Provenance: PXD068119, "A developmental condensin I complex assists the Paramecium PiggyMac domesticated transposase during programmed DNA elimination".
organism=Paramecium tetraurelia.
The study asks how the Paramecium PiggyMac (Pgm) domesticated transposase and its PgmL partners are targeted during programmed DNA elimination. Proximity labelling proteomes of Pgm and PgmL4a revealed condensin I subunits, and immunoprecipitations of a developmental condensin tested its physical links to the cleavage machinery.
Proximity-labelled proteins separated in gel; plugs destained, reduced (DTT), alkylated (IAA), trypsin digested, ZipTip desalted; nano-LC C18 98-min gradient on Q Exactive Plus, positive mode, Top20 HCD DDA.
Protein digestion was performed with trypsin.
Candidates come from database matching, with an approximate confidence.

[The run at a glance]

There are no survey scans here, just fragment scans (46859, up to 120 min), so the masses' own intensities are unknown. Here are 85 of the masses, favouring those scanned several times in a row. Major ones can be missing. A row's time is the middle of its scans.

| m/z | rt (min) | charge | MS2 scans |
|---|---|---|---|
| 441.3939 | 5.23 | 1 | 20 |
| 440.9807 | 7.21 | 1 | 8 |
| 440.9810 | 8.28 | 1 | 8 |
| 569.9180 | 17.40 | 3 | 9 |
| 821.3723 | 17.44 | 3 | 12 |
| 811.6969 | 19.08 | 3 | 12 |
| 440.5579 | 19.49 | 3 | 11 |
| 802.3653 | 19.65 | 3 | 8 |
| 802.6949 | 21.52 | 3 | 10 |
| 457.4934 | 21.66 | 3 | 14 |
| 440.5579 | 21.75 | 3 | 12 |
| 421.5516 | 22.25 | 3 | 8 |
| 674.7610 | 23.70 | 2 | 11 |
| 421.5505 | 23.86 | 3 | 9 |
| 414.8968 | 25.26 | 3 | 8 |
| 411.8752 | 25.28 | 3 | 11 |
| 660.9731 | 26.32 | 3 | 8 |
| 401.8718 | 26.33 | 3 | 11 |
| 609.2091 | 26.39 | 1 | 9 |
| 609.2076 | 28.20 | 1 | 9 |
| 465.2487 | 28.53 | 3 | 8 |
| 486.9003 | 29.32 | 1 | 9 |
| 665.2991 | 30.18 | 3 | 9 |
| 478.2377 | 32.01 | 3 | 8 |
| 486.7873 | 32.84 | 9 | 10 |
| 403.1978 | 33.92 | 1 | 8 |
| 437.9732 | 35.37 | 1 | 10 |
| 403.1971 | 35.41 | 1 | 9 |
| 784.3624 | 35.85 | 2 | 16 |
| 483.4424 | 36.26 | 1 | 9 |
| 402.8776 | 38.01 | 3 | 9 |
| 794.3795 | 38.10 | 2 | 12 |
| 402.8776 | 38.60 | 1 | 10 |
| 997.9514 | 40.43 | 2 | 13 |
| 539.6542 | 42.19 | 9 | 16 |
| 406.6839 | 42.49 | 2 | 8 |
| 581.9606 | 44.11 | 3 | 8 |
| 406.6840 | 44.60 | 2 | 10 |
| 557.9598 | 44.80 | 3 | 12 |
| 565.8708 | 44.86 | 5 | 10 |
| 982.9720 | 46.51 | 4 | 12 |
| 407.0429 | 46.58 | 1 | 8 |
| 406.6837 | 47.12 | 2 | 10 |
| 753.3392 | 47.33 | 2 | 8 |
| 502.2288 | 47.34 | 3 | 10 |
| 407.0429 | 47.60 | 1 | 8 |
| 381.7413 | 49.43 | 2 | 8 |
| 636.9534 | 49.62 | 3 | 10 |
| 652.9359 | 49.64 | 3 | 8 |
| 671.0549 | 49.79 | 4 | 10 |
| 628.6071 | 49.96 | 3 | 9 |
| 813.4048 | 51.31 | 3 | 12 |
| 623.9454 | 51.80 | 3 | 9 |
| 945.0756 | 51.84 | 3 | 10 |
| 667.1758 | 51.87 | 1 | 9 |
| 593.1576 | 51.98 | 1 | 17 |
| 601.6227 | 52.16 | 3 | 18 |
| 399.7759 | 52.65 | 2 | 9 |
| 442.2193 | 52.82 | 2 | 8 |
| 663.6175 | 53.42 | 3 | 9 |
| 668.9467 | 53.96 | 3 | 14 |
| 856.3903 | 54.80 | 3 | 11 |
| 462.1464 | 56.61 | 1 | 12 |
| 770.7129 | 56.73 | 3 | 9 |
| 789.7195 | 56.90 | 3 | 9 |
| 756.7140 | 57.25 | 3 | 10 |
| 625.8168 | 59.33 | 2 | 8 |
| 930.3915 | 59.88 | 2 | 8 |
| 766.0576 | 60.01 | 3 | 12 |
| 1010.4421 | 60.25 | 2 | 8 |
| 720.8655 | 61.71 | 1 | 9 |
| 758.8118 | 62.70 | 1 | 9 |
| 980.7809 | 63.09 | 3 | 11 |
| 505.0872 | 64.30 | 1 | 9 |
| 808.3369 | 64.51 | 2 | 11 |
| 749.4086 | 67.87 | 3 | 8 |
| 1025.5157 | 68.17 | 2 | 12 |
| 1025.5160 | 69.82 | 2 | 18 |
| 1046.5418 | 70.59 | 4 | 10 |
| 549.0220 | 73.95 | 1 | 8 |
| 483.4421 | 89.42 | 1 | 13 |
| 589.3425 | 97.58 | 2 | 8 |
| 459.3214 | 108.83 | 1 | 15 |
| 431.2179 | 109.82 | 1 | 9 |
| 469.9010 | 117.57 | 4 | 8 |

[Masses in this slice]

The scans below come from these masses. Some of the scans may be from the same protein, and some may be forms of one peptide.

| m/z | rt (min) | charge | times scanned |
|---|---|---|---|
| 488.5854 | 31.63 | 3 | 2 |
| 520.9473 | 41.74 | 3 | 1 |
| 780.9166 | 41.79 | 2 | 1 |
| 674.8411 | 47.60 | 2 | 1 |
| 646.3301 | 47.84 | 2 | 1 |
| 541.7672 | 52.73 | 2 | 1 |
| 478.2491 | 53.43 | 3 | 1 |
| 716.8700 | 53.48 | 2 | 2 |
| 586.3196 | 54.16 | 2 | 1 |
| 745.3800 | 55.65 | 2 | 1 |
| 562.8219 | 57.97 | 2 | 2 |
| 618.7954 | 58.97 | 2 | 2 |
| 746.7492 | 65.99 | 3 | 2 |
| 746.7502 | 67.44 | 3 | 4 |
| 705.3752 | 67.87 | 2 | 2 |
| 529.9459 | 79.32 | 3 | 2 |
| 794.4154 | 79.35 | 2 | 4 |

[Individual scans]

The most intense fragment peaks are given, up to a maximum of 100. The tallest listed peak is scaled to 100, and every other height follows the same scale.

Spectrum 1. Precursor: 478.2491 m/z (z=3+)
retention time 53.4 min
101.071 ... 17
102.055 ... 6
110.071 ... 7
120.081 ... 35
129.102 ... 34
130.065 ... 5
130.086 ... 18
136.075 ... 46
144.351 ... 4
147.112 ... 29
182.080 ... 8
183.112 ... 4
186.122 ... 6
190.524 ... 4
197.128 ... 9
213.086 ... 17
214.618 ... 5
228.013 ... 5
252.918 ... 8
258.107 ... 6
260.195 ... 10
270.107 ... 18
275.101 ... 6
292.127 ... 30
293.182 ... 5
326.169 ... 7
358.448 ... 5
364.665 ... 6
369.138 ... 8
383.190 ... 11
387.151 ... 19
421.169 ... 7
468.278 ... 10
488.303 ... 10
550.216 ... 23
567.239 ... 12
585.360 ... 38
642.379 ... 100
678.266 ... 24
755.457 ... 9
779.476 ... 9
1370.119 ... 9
Interpretation: YQEEQIGPDILK
Chance of being right: 99%
Ion assignments: 147.112 = y1; 260.195 = y2; 488.303 = y4; 585.360 = y5; 293.182 = y5^2; 642.379 = y6; 755.457 = y7; 292.127 = b2; 421.169 = b3; 550.216 = b4; 678.266 = b5; 129.102 = y1-H2O; 130.086 = y1-NH3; 275.101 = b2-NH3; 213.086 = PD internal; 258.107 = QE internal; 270.107 = GPD internal; 326.169 = PDI internal; 369.138 = QEE-H2O internal; 383.190 = IGPD internal; 387.151 = QEE internal; 101.071 = imm Q; 102.055 = imm E; 136.075 = imm Y

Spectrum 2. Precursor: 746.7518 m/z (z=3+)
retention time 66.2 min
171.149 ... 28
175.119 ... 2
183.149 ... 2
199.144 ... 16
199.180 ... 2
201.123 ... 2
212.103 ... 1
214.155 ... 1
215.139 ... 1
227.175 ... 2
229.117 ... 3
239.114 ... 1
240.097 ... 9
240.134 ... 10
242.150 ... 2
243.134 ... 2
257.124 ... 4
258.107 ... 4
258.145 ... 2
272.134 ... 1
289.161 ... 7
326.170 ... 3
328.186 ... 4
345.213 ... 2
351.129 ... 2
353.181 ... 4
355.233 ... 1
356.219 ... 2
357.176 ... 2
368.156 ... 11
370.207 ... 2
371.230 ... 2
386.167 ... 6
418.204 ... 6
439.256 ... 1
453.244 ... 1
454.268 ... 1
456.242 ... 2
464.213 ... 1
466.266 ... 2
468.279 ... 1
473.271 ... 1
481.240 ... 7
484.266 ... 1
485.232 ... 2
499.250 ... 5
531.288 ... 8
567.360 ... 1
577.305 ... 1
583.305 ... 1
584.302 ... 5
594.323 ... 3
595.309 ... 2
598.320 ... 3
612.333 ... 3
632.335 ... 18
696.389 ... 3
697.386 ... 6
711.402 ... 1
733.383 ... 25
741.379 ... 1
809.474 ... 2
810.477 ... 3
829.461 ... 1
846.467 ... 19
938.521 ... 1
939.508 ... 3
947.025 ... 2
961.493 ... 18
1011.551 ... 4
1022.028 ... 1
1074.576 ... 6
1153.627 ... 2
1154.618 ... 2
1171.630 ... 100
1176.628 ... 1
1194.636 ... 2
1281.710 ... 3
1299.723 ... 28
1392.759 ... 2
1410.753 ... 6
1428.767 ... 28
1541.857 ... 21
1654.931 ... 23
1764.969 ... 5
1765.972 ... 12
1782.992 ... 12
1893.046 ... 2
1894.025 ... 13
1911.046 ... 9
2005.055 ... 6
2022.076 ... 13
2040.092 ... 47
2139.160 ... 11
Interpretation: VVEQQLIEKPLDLTTLENR
Chance of being right: 99%
Ion assignments: 175.119 = y1; 289.161 = y2; 418.204 = y3; 531.288 = y4; 632.335 = y5; 733.383 = y6; 846.467 = y7; 961.493 = y8; 1074.576 = y9; 1171.630 = y10; 1299.723 = y11; 1428.767 = y12; 1541.857 = y13; 1654.931 = y14; 1782.992 = y15; 1911.046 = y16; 2040.092 = y17; 2139.160 = y18; 199.144 = b2; 328.186 = b3; 456.242 = b4; 584.302 = b5; 697.386 = b6; 810.477 = b7; 939.508 = b8; 1392.759 = b12; 272.134 = y2-NH3; 1153.627 = y10-H2O; 1281.710 = y11-H2O; 1410.753 = y12-H2O; 1764.969 = y15-H2O; 1765.972 = y15-NH3; 1893.046 = y16-H2O; 1894.025 = y16-NH3; 947.025 = y16-H2O^2; 2022.076 = y17-H2O; 1011.551 = y17-H2O^2; 171.149 = a2; 199.180 = LI-CO internal; 201.123 = VE-CO internal; 214.155 = QL-CO internal; 215.139 = LT internal; 227.175 = LI internal; 229.117 = VE internal; 240.097 = EQ-H2O internal; 240.134 = EK-H2O internal; 242.150 = QL internal; 243.134 = IE internal; 257.124 = QQ internal; 258.107 = EQ internal; 258.145 = EK internal; 326.170 = PLD internal; 355.233 = QLI internal; 356.219 = LIE internal; 357.176 = VEQ internal; 368.156 = EQQ-H2O internal; 370.207 = QQL internal; 371.230 = IEK internal; 386.167 = EQQ internal; 439.256 = PLDL internal; 454.268 = KPLD internal; 468.279 = IEKP internal; 485.232 = VEQQ internal; 499.250 = EQQL internal

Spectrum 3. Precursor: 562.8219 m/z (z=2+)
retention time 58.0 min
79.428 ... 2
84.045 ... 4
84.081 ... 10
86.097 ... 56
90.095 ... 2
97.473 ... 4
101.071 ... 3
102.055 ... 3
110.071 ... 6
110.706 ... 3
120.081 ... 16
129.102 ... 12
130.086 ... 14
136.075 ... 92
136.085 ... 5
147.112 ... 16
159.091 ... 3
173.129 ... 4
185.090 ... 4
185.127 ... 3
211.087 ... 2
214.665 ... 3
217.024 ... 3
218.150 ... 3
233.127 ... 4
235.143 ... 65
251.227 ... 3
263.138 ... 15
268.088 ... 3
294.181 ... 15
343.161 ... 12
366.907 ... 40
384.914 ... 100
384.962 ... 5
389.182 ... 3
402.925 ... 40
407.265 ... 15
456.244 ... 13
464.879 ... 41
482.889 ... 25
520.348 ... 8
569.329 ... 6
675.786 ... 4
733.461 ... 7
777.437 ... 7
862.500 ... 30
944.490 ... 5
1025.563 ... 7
Interpretation: VYENVIIFK
Chance of being right: 99%
Ion assignments: 147.112 = y1; 294.181 = y2; 407.265 = y3; 520.348 = y4; 733.461 = y6; 862.500 = y7; 1025.563 = y8; 263.138 = b2; 129.102 = y1-H2O; 130.086 = y1-NH3; 235.143 = a2; 343.161 = ENV internal; 456.244 = ENVI internal; 84.045 = imm E-H2O; 84.081 = imm K-NH3; 86.097 = imm L/I; 102.055 = imm E; 120.081 = imm F; 136.075 = imm Y

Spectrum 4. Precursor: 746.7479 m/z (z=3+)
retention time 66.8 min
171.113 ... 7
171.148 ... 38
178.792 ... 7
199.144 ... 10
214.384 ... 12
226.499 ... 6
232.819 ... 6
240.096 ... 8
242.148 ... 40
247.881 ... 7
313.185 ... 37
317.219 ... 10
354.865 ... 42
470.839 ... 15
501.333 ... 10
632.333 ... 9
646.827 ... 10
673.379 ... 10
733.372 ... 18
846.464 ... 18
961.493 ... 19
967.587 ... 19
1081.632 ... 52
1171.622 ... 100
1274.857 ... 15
The same precursor as scan 2. The peaks in common include that scan's b2, y5, y6, y7, y8 and y10.
Interpretation: VVEQQLIEKPLDLTTLENR
Chance of being right: 90%
Ion assignments: 632.333 = y5; 733.372 = y6; 846.464 = y7; 961.493 = y8; 1171.622 = y10; 199.144 = b2; 171.148 = a2; 242.148 = QL internal

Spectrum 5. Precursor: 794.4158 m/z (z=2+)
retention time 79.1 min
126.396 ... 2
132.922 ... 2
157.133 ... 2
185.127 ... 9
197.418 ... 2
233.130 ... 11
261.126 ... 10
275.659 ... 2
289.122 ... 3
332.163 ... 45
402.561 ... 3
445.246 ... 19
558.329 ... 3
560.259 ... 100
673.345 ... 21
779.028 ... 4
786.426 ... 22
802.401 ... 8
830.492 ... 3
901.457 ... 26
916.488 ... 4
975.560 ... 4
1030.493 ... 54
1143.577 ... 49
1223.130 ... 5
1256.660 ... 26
Interpretation: AIM[Oxidation]ILEDIIPQC[Carbamidomethyl]R
Chance of being right: 99%
Ion assignments: 560.259 = y4; 673.345 = y5; 786.426 = y6; 901.457 = y7; 1030.493 = y8; 1143.577 = y9; 1256.660 = y10; 185.127 = b2; 332.163 = b3; 445.246 = b4; 558.329 = b5; 802.401 = b7; 157.133 = a2; 233.130 = IM[Oxidation]-CO internal; 261.126 = IM[Oxidation] internal

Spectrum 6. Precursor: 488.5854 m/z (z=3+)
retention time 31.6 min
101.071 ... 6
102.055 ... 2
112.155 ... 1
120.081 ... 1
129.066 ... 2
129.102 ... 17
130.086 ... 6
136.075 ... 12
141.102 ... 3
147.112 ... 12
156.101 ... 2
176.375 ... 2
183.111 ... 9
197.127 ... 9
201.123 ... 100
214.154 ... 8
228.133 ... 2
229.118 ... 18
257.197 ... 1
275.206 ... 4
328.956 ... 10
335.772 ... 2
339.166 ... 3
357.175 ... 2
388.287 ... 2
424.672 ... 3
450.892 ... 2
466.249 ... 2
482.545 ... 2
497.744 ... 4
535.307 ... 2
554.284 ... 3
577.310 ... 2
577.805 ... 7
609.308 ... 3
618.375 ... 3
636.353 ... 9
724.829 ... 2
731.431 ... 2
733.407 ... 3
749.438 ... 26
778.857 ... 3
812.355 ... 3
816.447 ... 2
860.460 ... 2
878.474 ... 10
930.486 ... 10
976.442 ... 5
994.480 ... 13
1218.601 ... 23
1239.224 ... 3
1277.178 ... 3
Interpretation: DLQINM[Oxidation]DETLKK
Chance of being right: 99%
Ion assignments: 147.112 = y1; 275.206 = y2; 388.287 = y3; 618.375 = y5; 733.407 = y6; 994.480 = y8; 497.744 = y8^2; 554.284 = y9^2; 229.118 = b2; 357.175 = b3; 129.102 = y1-H2O; 130.086 = y1-NH3; 257.197 = y2-H2O; 816.447 = y7-CH4SO; 930.486 = y8-CH4SO; 1218.601 = y10-NH3; 609.308 = y10-H2O^2; 339.166 = b3-H2O; 201.123 = a2; 228.133 = IN internal; 101.071 = imm Q; 102.055 = imm E

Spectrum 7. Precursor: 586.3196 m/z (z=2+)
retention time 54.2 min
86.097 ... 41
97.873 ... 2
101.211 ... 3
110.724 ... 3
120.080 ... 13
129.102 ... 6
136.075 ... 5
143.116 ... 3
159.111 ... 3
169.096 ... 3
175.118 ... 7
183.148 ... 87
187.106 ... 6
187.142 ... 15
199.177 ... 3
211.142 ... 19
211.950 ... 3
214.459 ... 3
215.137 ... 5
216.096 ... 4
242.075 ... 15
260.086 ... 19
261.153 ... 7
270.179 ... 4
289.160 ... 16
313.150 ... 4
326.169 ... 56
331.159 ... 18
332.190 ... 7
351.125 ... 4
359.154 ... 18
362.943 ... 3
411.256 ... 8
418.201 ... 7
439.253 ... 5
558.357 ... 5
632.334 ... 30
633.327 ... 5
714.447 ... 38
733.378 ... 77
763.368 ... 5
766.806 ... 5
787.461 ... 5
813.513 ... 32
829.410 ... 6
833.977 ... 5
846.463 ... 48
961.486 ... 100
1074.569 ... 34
Relative to scan 4, the neutral mass is about 1066.60 Da lighter. Shared peaks include that scan's y5, y6, y7 and y8.
Interpretation: PLDLTTLENR
Chance of being right: 99%
Ion assignments: 175.118 = y1; 289.160 = y2; 418.201 = y3; 632.334 = y5; 733.378 = y6; 846.463 = y7; 961.486 = y8; 1074.569 = y9; 211.142 = b2; 326.169 = b3; 439.253 = b4; 183.148 = a2; 411.256 = a4; 187.142 = LT-CO internal; 215.137 = LT internal; 86.097 = imm L/I

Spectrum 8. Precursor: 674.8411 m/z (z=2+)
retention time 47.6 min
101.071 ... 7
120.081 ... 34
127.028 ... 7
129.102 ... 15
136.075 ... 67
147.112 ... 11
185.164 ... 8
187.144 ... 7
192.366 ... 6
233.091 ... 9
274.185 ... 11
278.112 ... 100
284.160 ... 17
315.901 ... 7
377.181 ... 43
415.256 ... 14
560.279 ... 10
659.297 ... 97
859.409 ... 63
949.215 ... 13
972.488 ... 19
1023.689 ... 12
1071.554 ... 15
Interpretation: YNVISLPD[Carbamidomethyl]NEK
Chance of being right: 40%
Alternative assignments: YNVISLPDNE[Carbamidomethyl]K (35%)
Same sequence; the site is what is uncertain.
Ion assignments, assuming the first: 147.112 = y1; 659.297 = y5; 859.409 = y7; 972.488 = y8; 1071.554 = y9; 278.112 = b2; 377.181 = b3; 129.102 = y1-H2O; 560.279 = b5-NH3; 136.075 = imm Y

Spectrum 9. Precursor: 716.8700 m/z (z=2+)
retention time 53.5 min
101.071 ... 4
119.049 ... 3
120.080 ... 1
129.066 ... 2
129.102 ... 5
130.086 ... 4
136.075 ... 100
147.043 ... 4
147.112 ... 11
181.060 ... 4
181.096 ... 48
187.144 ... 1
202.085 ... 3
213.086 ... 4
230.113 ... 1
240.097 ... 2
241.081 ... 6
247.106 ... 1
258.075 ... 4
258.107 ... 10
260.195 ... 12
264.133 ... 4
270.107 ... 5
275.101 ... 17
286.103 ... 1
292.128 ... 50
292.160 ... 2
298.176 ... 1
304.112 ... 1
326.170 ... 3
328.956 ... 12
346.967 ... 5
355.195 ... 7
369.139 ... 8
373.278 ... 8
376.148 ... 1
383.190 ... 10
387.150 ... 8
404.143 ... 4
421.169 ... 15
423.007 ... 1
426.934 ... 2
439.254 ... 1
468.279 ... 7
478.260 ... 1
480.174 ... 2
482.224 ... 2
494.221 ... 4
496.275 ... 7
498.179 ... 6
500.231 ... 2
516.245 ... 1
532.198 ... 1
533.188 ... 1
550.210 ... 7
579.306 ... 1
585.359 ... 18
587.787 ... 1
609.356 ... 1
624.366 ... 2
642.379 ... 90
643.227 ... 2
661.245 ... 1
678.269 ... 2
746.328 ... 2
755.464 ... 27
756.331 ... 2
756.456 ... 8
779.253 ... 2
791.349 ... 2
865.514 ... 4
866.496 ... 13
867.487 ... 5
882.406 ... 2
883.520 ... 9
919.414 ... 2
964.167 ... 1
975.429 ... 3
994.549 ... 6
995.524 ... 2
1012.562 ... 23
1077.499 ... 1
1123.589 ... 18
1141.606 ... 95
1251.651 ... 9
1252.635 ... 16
The same neutral mass as scan 1, at another charge and at about the same time. The peaks in common include scan 1's b3, b4, b5, y1, y2, y5, y6 and y7.
Interpretation: YQEEQIGPDILK
Chance of being right: 99%
Ion assignments: 147.112 = y1; 260.195 = y2; 373.278 = y3; 585.359 = y5; 642.379 = y6; 755.464 = y7; 883.520 = y8; 1012.562 = y9; 1141.606 = y10; 292.128 = b2; 421.169 = b3; 550.210 = b4; 678.269 = b5; 791.349 = b6; 129.102 = y1-H2O; 130.086 = y1-NH3; 624.366 = y6-H2O; 865.514 = y8-H2O; 866.496 = y8-NH3; 994.549 = y9-H2O; 995.524 = y9-NH3; 1123.589 = y10-H2O; 1251.651 = y11-H2O; 1252.635 = y11-NH3; 275.101 = b2-NH3; 404.143 = b3-NH3; 532.198 = b4-H2O; 533.188 = b4-NH3; 661.245 = b5-NH3; 264.133 = a2; 213.086 = PD internal; 230.113 = QE-CO internal; 240.097 = QE-H2O internal; 258.107 = QE internal; 270.107 = GPD internal; 326.170 = PDI internal; 369.139 = QEE-H2O internal; 383.190 = IGPD internal; 387.150 = QEE internal; 439.254 = PDIL internal; 500.231 = EEQI internal; 101.071 = imm Q; 136.075 = imm Y

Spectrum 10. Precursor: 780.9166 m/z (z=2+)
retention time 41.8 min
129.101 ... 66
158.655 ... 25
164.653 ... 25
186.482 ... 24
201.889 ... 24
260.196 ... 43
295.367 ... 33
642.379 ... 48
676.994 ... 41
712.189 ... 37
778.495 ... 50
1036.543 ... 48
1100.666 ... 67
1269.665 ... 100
Interpretation: KYQEEQIGPDILK
Chance of being right: 90%
Ion assignments: 260.196 = y2; 642.379 = y6; 1269.665 = y11; 129.101 = y1-H2O

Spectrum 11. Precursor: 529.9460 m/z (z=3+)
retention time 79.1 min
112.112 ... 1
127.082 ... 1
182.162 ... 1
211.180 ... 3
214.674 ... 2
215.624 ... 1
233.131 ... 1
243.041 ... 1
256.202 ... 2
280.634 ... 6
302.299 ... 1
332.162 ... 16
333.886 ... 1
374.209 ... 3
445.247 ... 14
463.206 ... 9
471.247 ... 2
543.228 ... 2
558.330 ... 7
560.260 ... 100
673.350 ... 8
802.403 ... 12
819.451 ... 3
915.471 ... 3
The same neutral mass as scan 5, at another charge and at about the same time. Recurring here: scan 5's b3, b4, b5, b7, y4 and y5.
Interpretation: AIM[Oxidation]ILEDIIPQC[Carbamidomethyl]R
Chance of being right: 99%
Ion assignments: 463.206 = y3; 560.260 = y4; 280.634 = y4^2; 673.350 = y5; 332.162 = b3; 445.247 = b4; 558.330 = b5; 802.403 = b7; 915.471 = b8; 543.228 = y4-NH3; 374.209 = IM[Oxidation]I internal; 471.247 = ILED internal

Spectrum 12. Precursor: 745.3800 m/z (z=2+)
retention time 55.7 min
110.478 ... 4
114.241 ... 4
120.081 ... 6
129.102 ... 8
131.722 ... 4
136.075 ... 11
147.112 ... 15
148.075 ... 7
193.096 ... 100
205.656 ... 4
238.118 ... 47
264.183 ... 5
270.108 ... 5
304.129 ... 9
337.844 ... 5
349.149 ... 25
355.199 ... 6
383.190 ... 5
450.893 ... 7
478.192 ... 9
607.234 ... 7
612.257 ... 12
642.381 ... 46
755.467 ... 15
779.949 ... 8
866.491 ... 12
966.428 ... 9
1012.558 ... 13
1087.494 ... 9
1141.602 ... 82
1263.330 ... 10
Compared with scan 1, this peptide measures about 57.02 Da heavier. The peaks in common include scan 1's y1, y6 and y7. Shifted by that mass: that scan's b2 to 349.149, b3 to 478.192, b4 to 607.234.
Interpretation: [Carbamidomethyl]-YQEEQIGPDILK
Chance of being right: 70%
Ion assignments: 147.112 = y1; 642.381 = y6; 755.467 = y7; 1012.558 = y9; 1141.602 = y10; 349.149 = b2; 478.192 = b3; 607.234 = b4; 129.102 = y1-H2O; 866.491 = y8-NH3; 193.096 = a1; 270.108 = GPD internal; 383.190 = IGPD internal; 136.075 = imm Y

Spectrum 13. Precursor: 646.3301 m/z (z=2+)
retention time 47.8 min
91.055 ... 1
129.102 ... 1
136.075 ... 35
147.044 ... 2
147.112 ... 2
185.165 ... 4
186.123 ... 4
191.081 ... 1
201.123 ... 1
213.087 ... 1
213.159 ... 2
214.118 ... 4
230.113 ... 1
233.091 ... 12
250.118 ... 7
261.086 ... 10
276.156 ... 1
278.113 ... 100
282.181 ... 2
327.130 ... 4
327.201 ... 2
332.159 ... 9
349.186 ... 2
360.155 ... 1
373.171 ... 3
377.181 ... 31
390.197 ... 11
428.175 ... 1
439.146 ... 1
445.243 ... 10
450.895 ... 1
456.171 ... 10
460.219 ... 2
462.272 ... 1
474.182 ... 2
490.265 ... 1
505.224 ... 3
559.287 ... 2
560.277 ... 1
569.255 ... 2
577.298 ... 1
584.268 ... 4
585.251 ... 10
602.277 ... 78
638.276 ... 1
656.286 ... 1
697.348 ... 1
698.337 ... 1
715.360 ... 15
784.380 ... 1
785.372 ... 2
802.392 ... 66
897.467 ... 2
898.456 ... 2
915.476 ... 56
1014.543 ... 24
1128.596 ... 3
Interpretation: YNVISLPDNEK
Chance of being right: 99%
Ion assignments: 147.112 = y1; 276.156 = y2; 390.197 = y3; 505.224 = y4; 602.277 = y5; 715.360 = y6; 802.392 = y7; 915.476 = y8; 1014.543 = y9; 1128.596 = y10; 278.113 = b2; 377.181 = b3; 490.265 = b4; 577.298 = b5; 129.102 = y1-H2O; 373.171 = y3-NH3; 584.268 = y5-H2O; 585.251 = y5-NH3; 697.348 = y6-H2O; 698.337 = y6-NH3; 784.380 = y7-H2O; 785.372 = y7-NH3; 897.467 = y8-H2O; 898.456 = y8-NH3; 261.086 = b2-NH3; 360.155 = b3-NH3; 559.287 = b5-H2O; 250.118 = a2; 349.186 = a3; 462.272 = a4; 185.165 = VI-CO internal; 186.123 = NV-CO internal; 201.123 = IS internal; 213.087 = PD internal; 213.159 = VI internal; 214.118 = NV internal; 327.130 = PDN internal; 327.201 = NVI internal; 456.171 = PDNE internal; 136.075 = imm Y

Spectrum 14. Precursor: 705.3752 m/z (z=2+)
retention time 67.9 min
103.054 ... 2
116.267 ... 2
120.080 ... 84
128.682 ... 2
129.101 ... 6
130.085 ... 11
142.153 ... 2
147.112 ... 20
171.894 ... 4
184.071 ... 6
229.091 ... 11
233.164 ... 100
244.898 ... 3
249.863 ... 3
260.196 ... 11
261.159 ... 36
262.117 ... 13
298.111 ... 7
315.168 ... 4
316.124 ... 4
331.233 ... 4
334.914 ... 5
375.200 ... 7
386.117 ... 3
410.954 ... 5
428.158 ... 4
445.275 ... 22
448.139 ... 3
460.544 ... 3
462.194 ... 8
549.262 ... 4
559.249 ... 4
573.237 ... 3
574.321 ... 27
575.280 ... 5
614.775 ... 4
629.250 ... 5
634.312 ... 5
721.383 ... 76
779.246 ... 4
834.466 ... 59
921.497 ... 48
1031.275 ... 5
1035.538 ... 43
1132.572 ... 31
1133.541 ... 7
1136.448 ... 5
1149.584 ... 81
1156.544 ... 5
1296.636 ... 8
Interpretation: LFNNSLFENAIK
Chance of being right: 99%
Ion assignments: 147.112 = y1; 260.196 = y2; 331.233 = y3; 445.275 = y4; 574.321 = y5; 721.383 = y6; 834.466 = y7; 921.497 = y8; 1035.538 = y9; 1149.584 = y10; 1296.636 = y11; 261.159 = b2; 375.200 = b3; 129.101 = y1-H2O; 130.085 = y1-NH3; 559.249 = b5-NH3; 233.164 = a2; 229.091 = NN internal; 262.117 = FN internal; 298.111 = NNS-H2O internal; 316.124 = NNS internal; 462.194 = FENA internal; 120.080 = imm F

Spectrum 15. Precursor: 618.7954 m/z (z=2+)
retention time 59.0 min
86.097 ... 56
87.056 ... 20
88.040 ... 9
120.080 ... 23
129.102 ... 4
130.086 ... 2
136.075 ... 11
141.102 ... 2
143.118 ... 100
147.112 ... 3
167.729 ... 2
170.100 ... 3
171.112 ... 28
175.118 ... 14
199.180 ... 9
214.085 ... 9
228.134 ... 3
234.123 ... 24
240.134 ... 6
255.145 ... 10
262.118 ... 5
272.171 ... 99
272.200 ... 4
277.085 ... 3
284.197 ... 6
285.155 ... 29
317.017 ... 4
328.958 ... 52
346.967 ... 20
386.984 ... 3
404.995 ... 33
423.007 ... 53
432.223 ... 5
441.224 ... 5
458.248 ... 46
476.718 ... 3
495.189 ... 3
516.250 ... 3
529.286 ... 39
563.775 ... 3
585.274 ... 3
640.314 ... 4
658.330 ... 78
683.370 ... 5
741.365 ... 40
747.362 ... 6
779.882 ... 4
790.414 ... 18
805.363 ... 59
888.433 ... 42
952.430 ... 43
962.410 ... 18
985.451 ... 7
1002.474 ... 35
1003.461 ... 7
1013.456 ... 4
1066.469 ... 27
Interpretation: GINFM[Oxidation]EAWPR
Chance of being right: 99%
Ion assignments: 175.118 = y1; 272.171 = y2; 458.248 = y3; 529.286 = y4; 658.330 = y5; 805.363 = y6; 952.430 = y7; 476.718 = y7^2; 1066.469 = y8; 171.112 = b2; 285.155 = b3; 432.223 = b4; 255.145 = y2-NH3; 441.224 = y3-NH3; 640.314 = y5-H2O; 741.365 = y6-CH4SO; 888.433 = y7-CH4SO; 1002.474 = y8-CH4SO; 143.118 = a2; 228.134 = IN internal; 234.123 = NF-CO internal; 262.118 = NF internal; 277.085 = M[Oxidation]E internal; 495.189 = FM[Oxidation]EA internal; 86.097 = imm L/I; 87.056 = imm N; 120.080 = imm F

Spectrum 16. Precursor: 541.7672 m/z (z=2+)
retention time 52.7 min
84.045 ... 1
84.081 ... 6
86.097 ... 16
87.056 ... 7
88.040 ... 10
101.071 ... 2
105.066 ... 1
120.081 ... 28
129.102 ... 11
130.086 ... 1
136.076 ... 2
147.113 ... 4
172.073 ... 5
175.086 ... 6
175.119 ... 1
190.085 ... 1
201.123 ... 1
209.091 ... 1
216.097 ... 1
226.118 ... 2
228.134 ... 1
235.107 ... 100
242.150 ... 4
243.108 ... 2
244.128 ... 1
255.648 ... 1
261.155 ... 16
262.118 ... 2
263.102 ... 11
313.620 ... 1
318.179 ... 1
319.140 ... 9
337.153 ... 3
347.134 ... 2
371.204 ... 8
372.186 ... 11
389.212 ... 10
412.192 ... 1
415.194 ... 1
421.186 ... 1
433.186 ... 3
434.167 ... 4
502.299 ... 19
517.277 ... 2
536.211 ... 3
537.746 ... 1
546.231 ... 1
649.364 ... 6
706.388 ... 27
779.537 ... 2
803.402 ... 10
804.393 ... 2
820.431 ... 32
Interpretation: DFNGFLQNK
Chance of being right: 99%
Ion assignments: 147.113 = y1; 261.155 = y2; 389.212 = y3; 502.299 = y4; 649.364 = y5; 706.388 = y6; 820.431 = y7; 263.102 = b2; 434.167 = b4; 129.102 = y1-H2O; 130.086 = y1-NH3; 244.128 = y2-NH3; 371.204 = y3-H2O; 372.186 = y3-NH3; 803.402 = y7-NH3; 88.040 = a1; 235.107 = a2; 172.073 = NG internal; 242.150 = LQ internal; 243.108 = QN internal; 262.118 = FN internal; 318.179 = GFL internal; 319.140 = FNG internal; 84.045 = imm Q-NH3; 84.081 = imm K-NH3; 86.097 = imm L/I; 87.056 = imm N; 101.071 = imm Q; 120.081 = imm F

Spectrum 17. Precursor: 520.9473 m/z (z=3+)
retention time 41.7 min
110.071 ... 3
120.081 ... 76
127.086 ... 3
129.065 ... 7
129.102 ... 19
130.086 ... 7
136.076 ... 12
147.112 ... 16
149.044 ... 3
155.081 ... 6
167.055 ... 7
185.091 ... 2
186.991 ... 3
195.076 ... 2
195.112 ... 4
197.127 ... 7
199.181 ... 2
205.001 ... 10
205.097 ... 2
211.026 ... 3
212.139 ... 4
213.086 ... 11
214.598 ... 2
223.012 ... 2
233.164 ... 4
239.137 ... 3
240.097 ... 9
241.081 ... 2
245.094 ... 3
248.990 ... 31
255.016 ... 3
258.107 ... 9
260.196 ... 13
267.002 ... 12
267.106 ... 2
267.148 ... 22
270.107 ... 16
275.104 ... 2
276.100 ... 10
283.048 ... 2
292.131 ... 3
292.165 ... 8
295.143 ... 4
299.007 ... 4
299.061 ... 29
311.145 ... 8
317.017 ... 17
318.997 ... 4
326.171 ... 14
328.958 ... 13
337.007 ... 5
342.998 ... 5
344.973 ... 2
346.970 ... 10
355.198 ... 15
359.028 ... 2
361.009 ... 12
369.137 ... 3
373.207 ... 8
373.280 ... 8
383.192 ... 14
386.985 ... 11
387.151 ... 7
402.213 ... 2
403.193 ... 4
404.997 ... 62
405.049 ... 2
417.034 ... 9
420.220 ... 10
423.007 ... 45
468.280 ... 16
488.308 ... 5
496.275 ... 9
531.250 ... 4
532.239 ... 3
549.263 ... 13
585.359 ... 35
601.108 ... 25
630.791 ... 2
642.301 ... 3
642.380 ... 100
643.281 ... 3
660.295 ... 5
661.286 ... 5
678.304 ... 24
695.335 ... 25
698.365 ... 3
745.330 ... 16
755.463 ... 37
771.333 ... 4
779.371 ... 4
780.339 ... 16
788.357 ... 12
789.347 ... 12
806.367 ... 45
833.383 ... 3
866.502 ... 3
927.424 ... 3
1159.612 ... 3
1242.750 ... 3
Relative to scan 1, the neutral mass is about 128.09 Da heavier. Shared peaks include scan 1's y1, y2, y4, y5, y6 and y7. Moved by the same mass: that scan's b2 to 420.220 (b3 here), b3 to 549.263 (b4 here), b4 to 678.304 (b5 here), b5 to 806.367 (b6 here).
Interpretation: KYQEEQIGPDILK
Chance of being right: 99%
Ion assignments: 147.112 = y1; 260.196 = y2; 373.280 = y3; 488.308 = y4; 585.359 = y5; 642.380 = y6; 755.463 = y7; 292.165 = b2; 420.220 = b3; 549.263 = b4; 678.304 = b5; 806.367 = b6; 129.102 = y1-H2O; 130.086 = y1-NH3; 866.502 = y8-NH3; 402.213 = b3-H2O; 403.193 = b3-NH3; 531.250 = b4-H2O; 532.239 = b4-NH3; 660.295 = b5-H2O; 661.286 = b5-NH3; 788.357 = b6-H2O; 789.347 = b6-NH3; 270.107 = GPD internal; 326.171 = PDI internal; 369.137 = QEE-H2O internal; 383.192 = IGPD internal; 387.151 = QEE internal; 136.076 = imm Y

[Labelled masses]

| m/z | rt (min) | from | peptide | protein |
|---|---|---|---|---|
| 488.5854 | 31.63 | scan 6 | DLQINM[Oxidation]DETLKK | BDBT FKBP like N-terminal domain-containing protein (A0DQ62) |
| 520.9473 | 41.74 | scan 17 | KYQEEQIGPDILK | BDBT FKBP like N-terminal domain-containing protein (A0DQ62) |
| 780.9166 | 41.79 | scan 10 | KYQEEQIGPDILK | BDBT FKBP like N-terminal domain-containing protein (A0DQ62) |
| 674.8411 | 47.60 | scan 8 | YNVISLPD[Carbamidomethyl]NEK (only a guess) | BDBT FKBP like N-terminal domain-containing protein (A0DQ62), if the peptide is right |
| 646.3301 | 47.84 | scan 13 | YNVISLPDNEK | BDBT FKBP like N-terminal domain-containing protein (A0DQ62) |
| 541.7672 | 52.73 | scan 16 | DFNGFLQNK | BDBT FKBP like N-terminal domain-containing protein (A0DQ62) |
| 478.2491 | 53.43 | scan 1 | YQEEQIGPDILK | BDBT FKBP like N-terminal domain-containing protein (A0DQ62) |
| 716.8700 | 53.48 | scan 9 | YQEEQIGPDILK | BDBT FKBP like N-terminal domain-containing protein (A0DQ62) |
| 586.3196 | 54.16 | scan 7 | PLDLTTLENR | BDBT FKBP like N-terminal domain-containing protein (A0DQ62) |
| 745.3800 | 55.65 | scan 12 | [Carbamidomethyl]-YQEEQIGPDILK (uncertain) | BDBT FKBP like N-terminal domain-containing protein (A0DQ62), if the peptide is right |
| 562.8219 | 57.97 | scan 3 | VYENVIIFK | BDBT FKBP like N-terminal domain-containing protein (A0DQ62) |
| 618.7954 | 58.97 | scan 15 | GINFM[Oxidation]EAWPR | BDBT FKBP like N-terminal domain-containing protein (A0DQ62) |
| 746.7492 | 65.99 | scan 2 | VVEQQLIEKPLDLTTLENR | BDBT FKBP like N-terminal domain-containing protein (A0DQ62) |
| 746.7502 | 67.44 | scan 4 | VVEQQLIEKPLDLTTLENR | BDBT FKBP like N-terminal domain-containing protein (A0DQ62) |
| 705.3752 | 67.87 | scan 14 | LFNNSLFENAIK | BDBT FKBP like N-terminal domain-containing protein (A0DQ62) |
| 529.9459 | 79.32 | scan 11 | AIM[Oxidation]ILEDIIPQC[Carbamidomethyl]R | BDBT FKBP like N-terminal domain-containing protein (A0DQ62) |
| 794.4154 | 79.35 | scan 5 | AIM[Oxidation]ILEDIIPQC[Carbamidomethyl]R | BDBT FKBP like N-terminal domain-containing protein (A0DQ62) |

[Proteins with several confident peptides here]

- Scans 1, 2, 3, 4, 5, 6, 7, 9, 10, 11, 13, 14, 15, 16 and 17: 11 peptides of BDBT FKBP like N-terminal domain-containing protein (GSPATT00002579001, A0DQ62). These scans cover residues 21-64, 79-87, 152-170, 184-195, 200-209 and 245-257 of its 318 residues. Scans 8 and 12 may belong here too.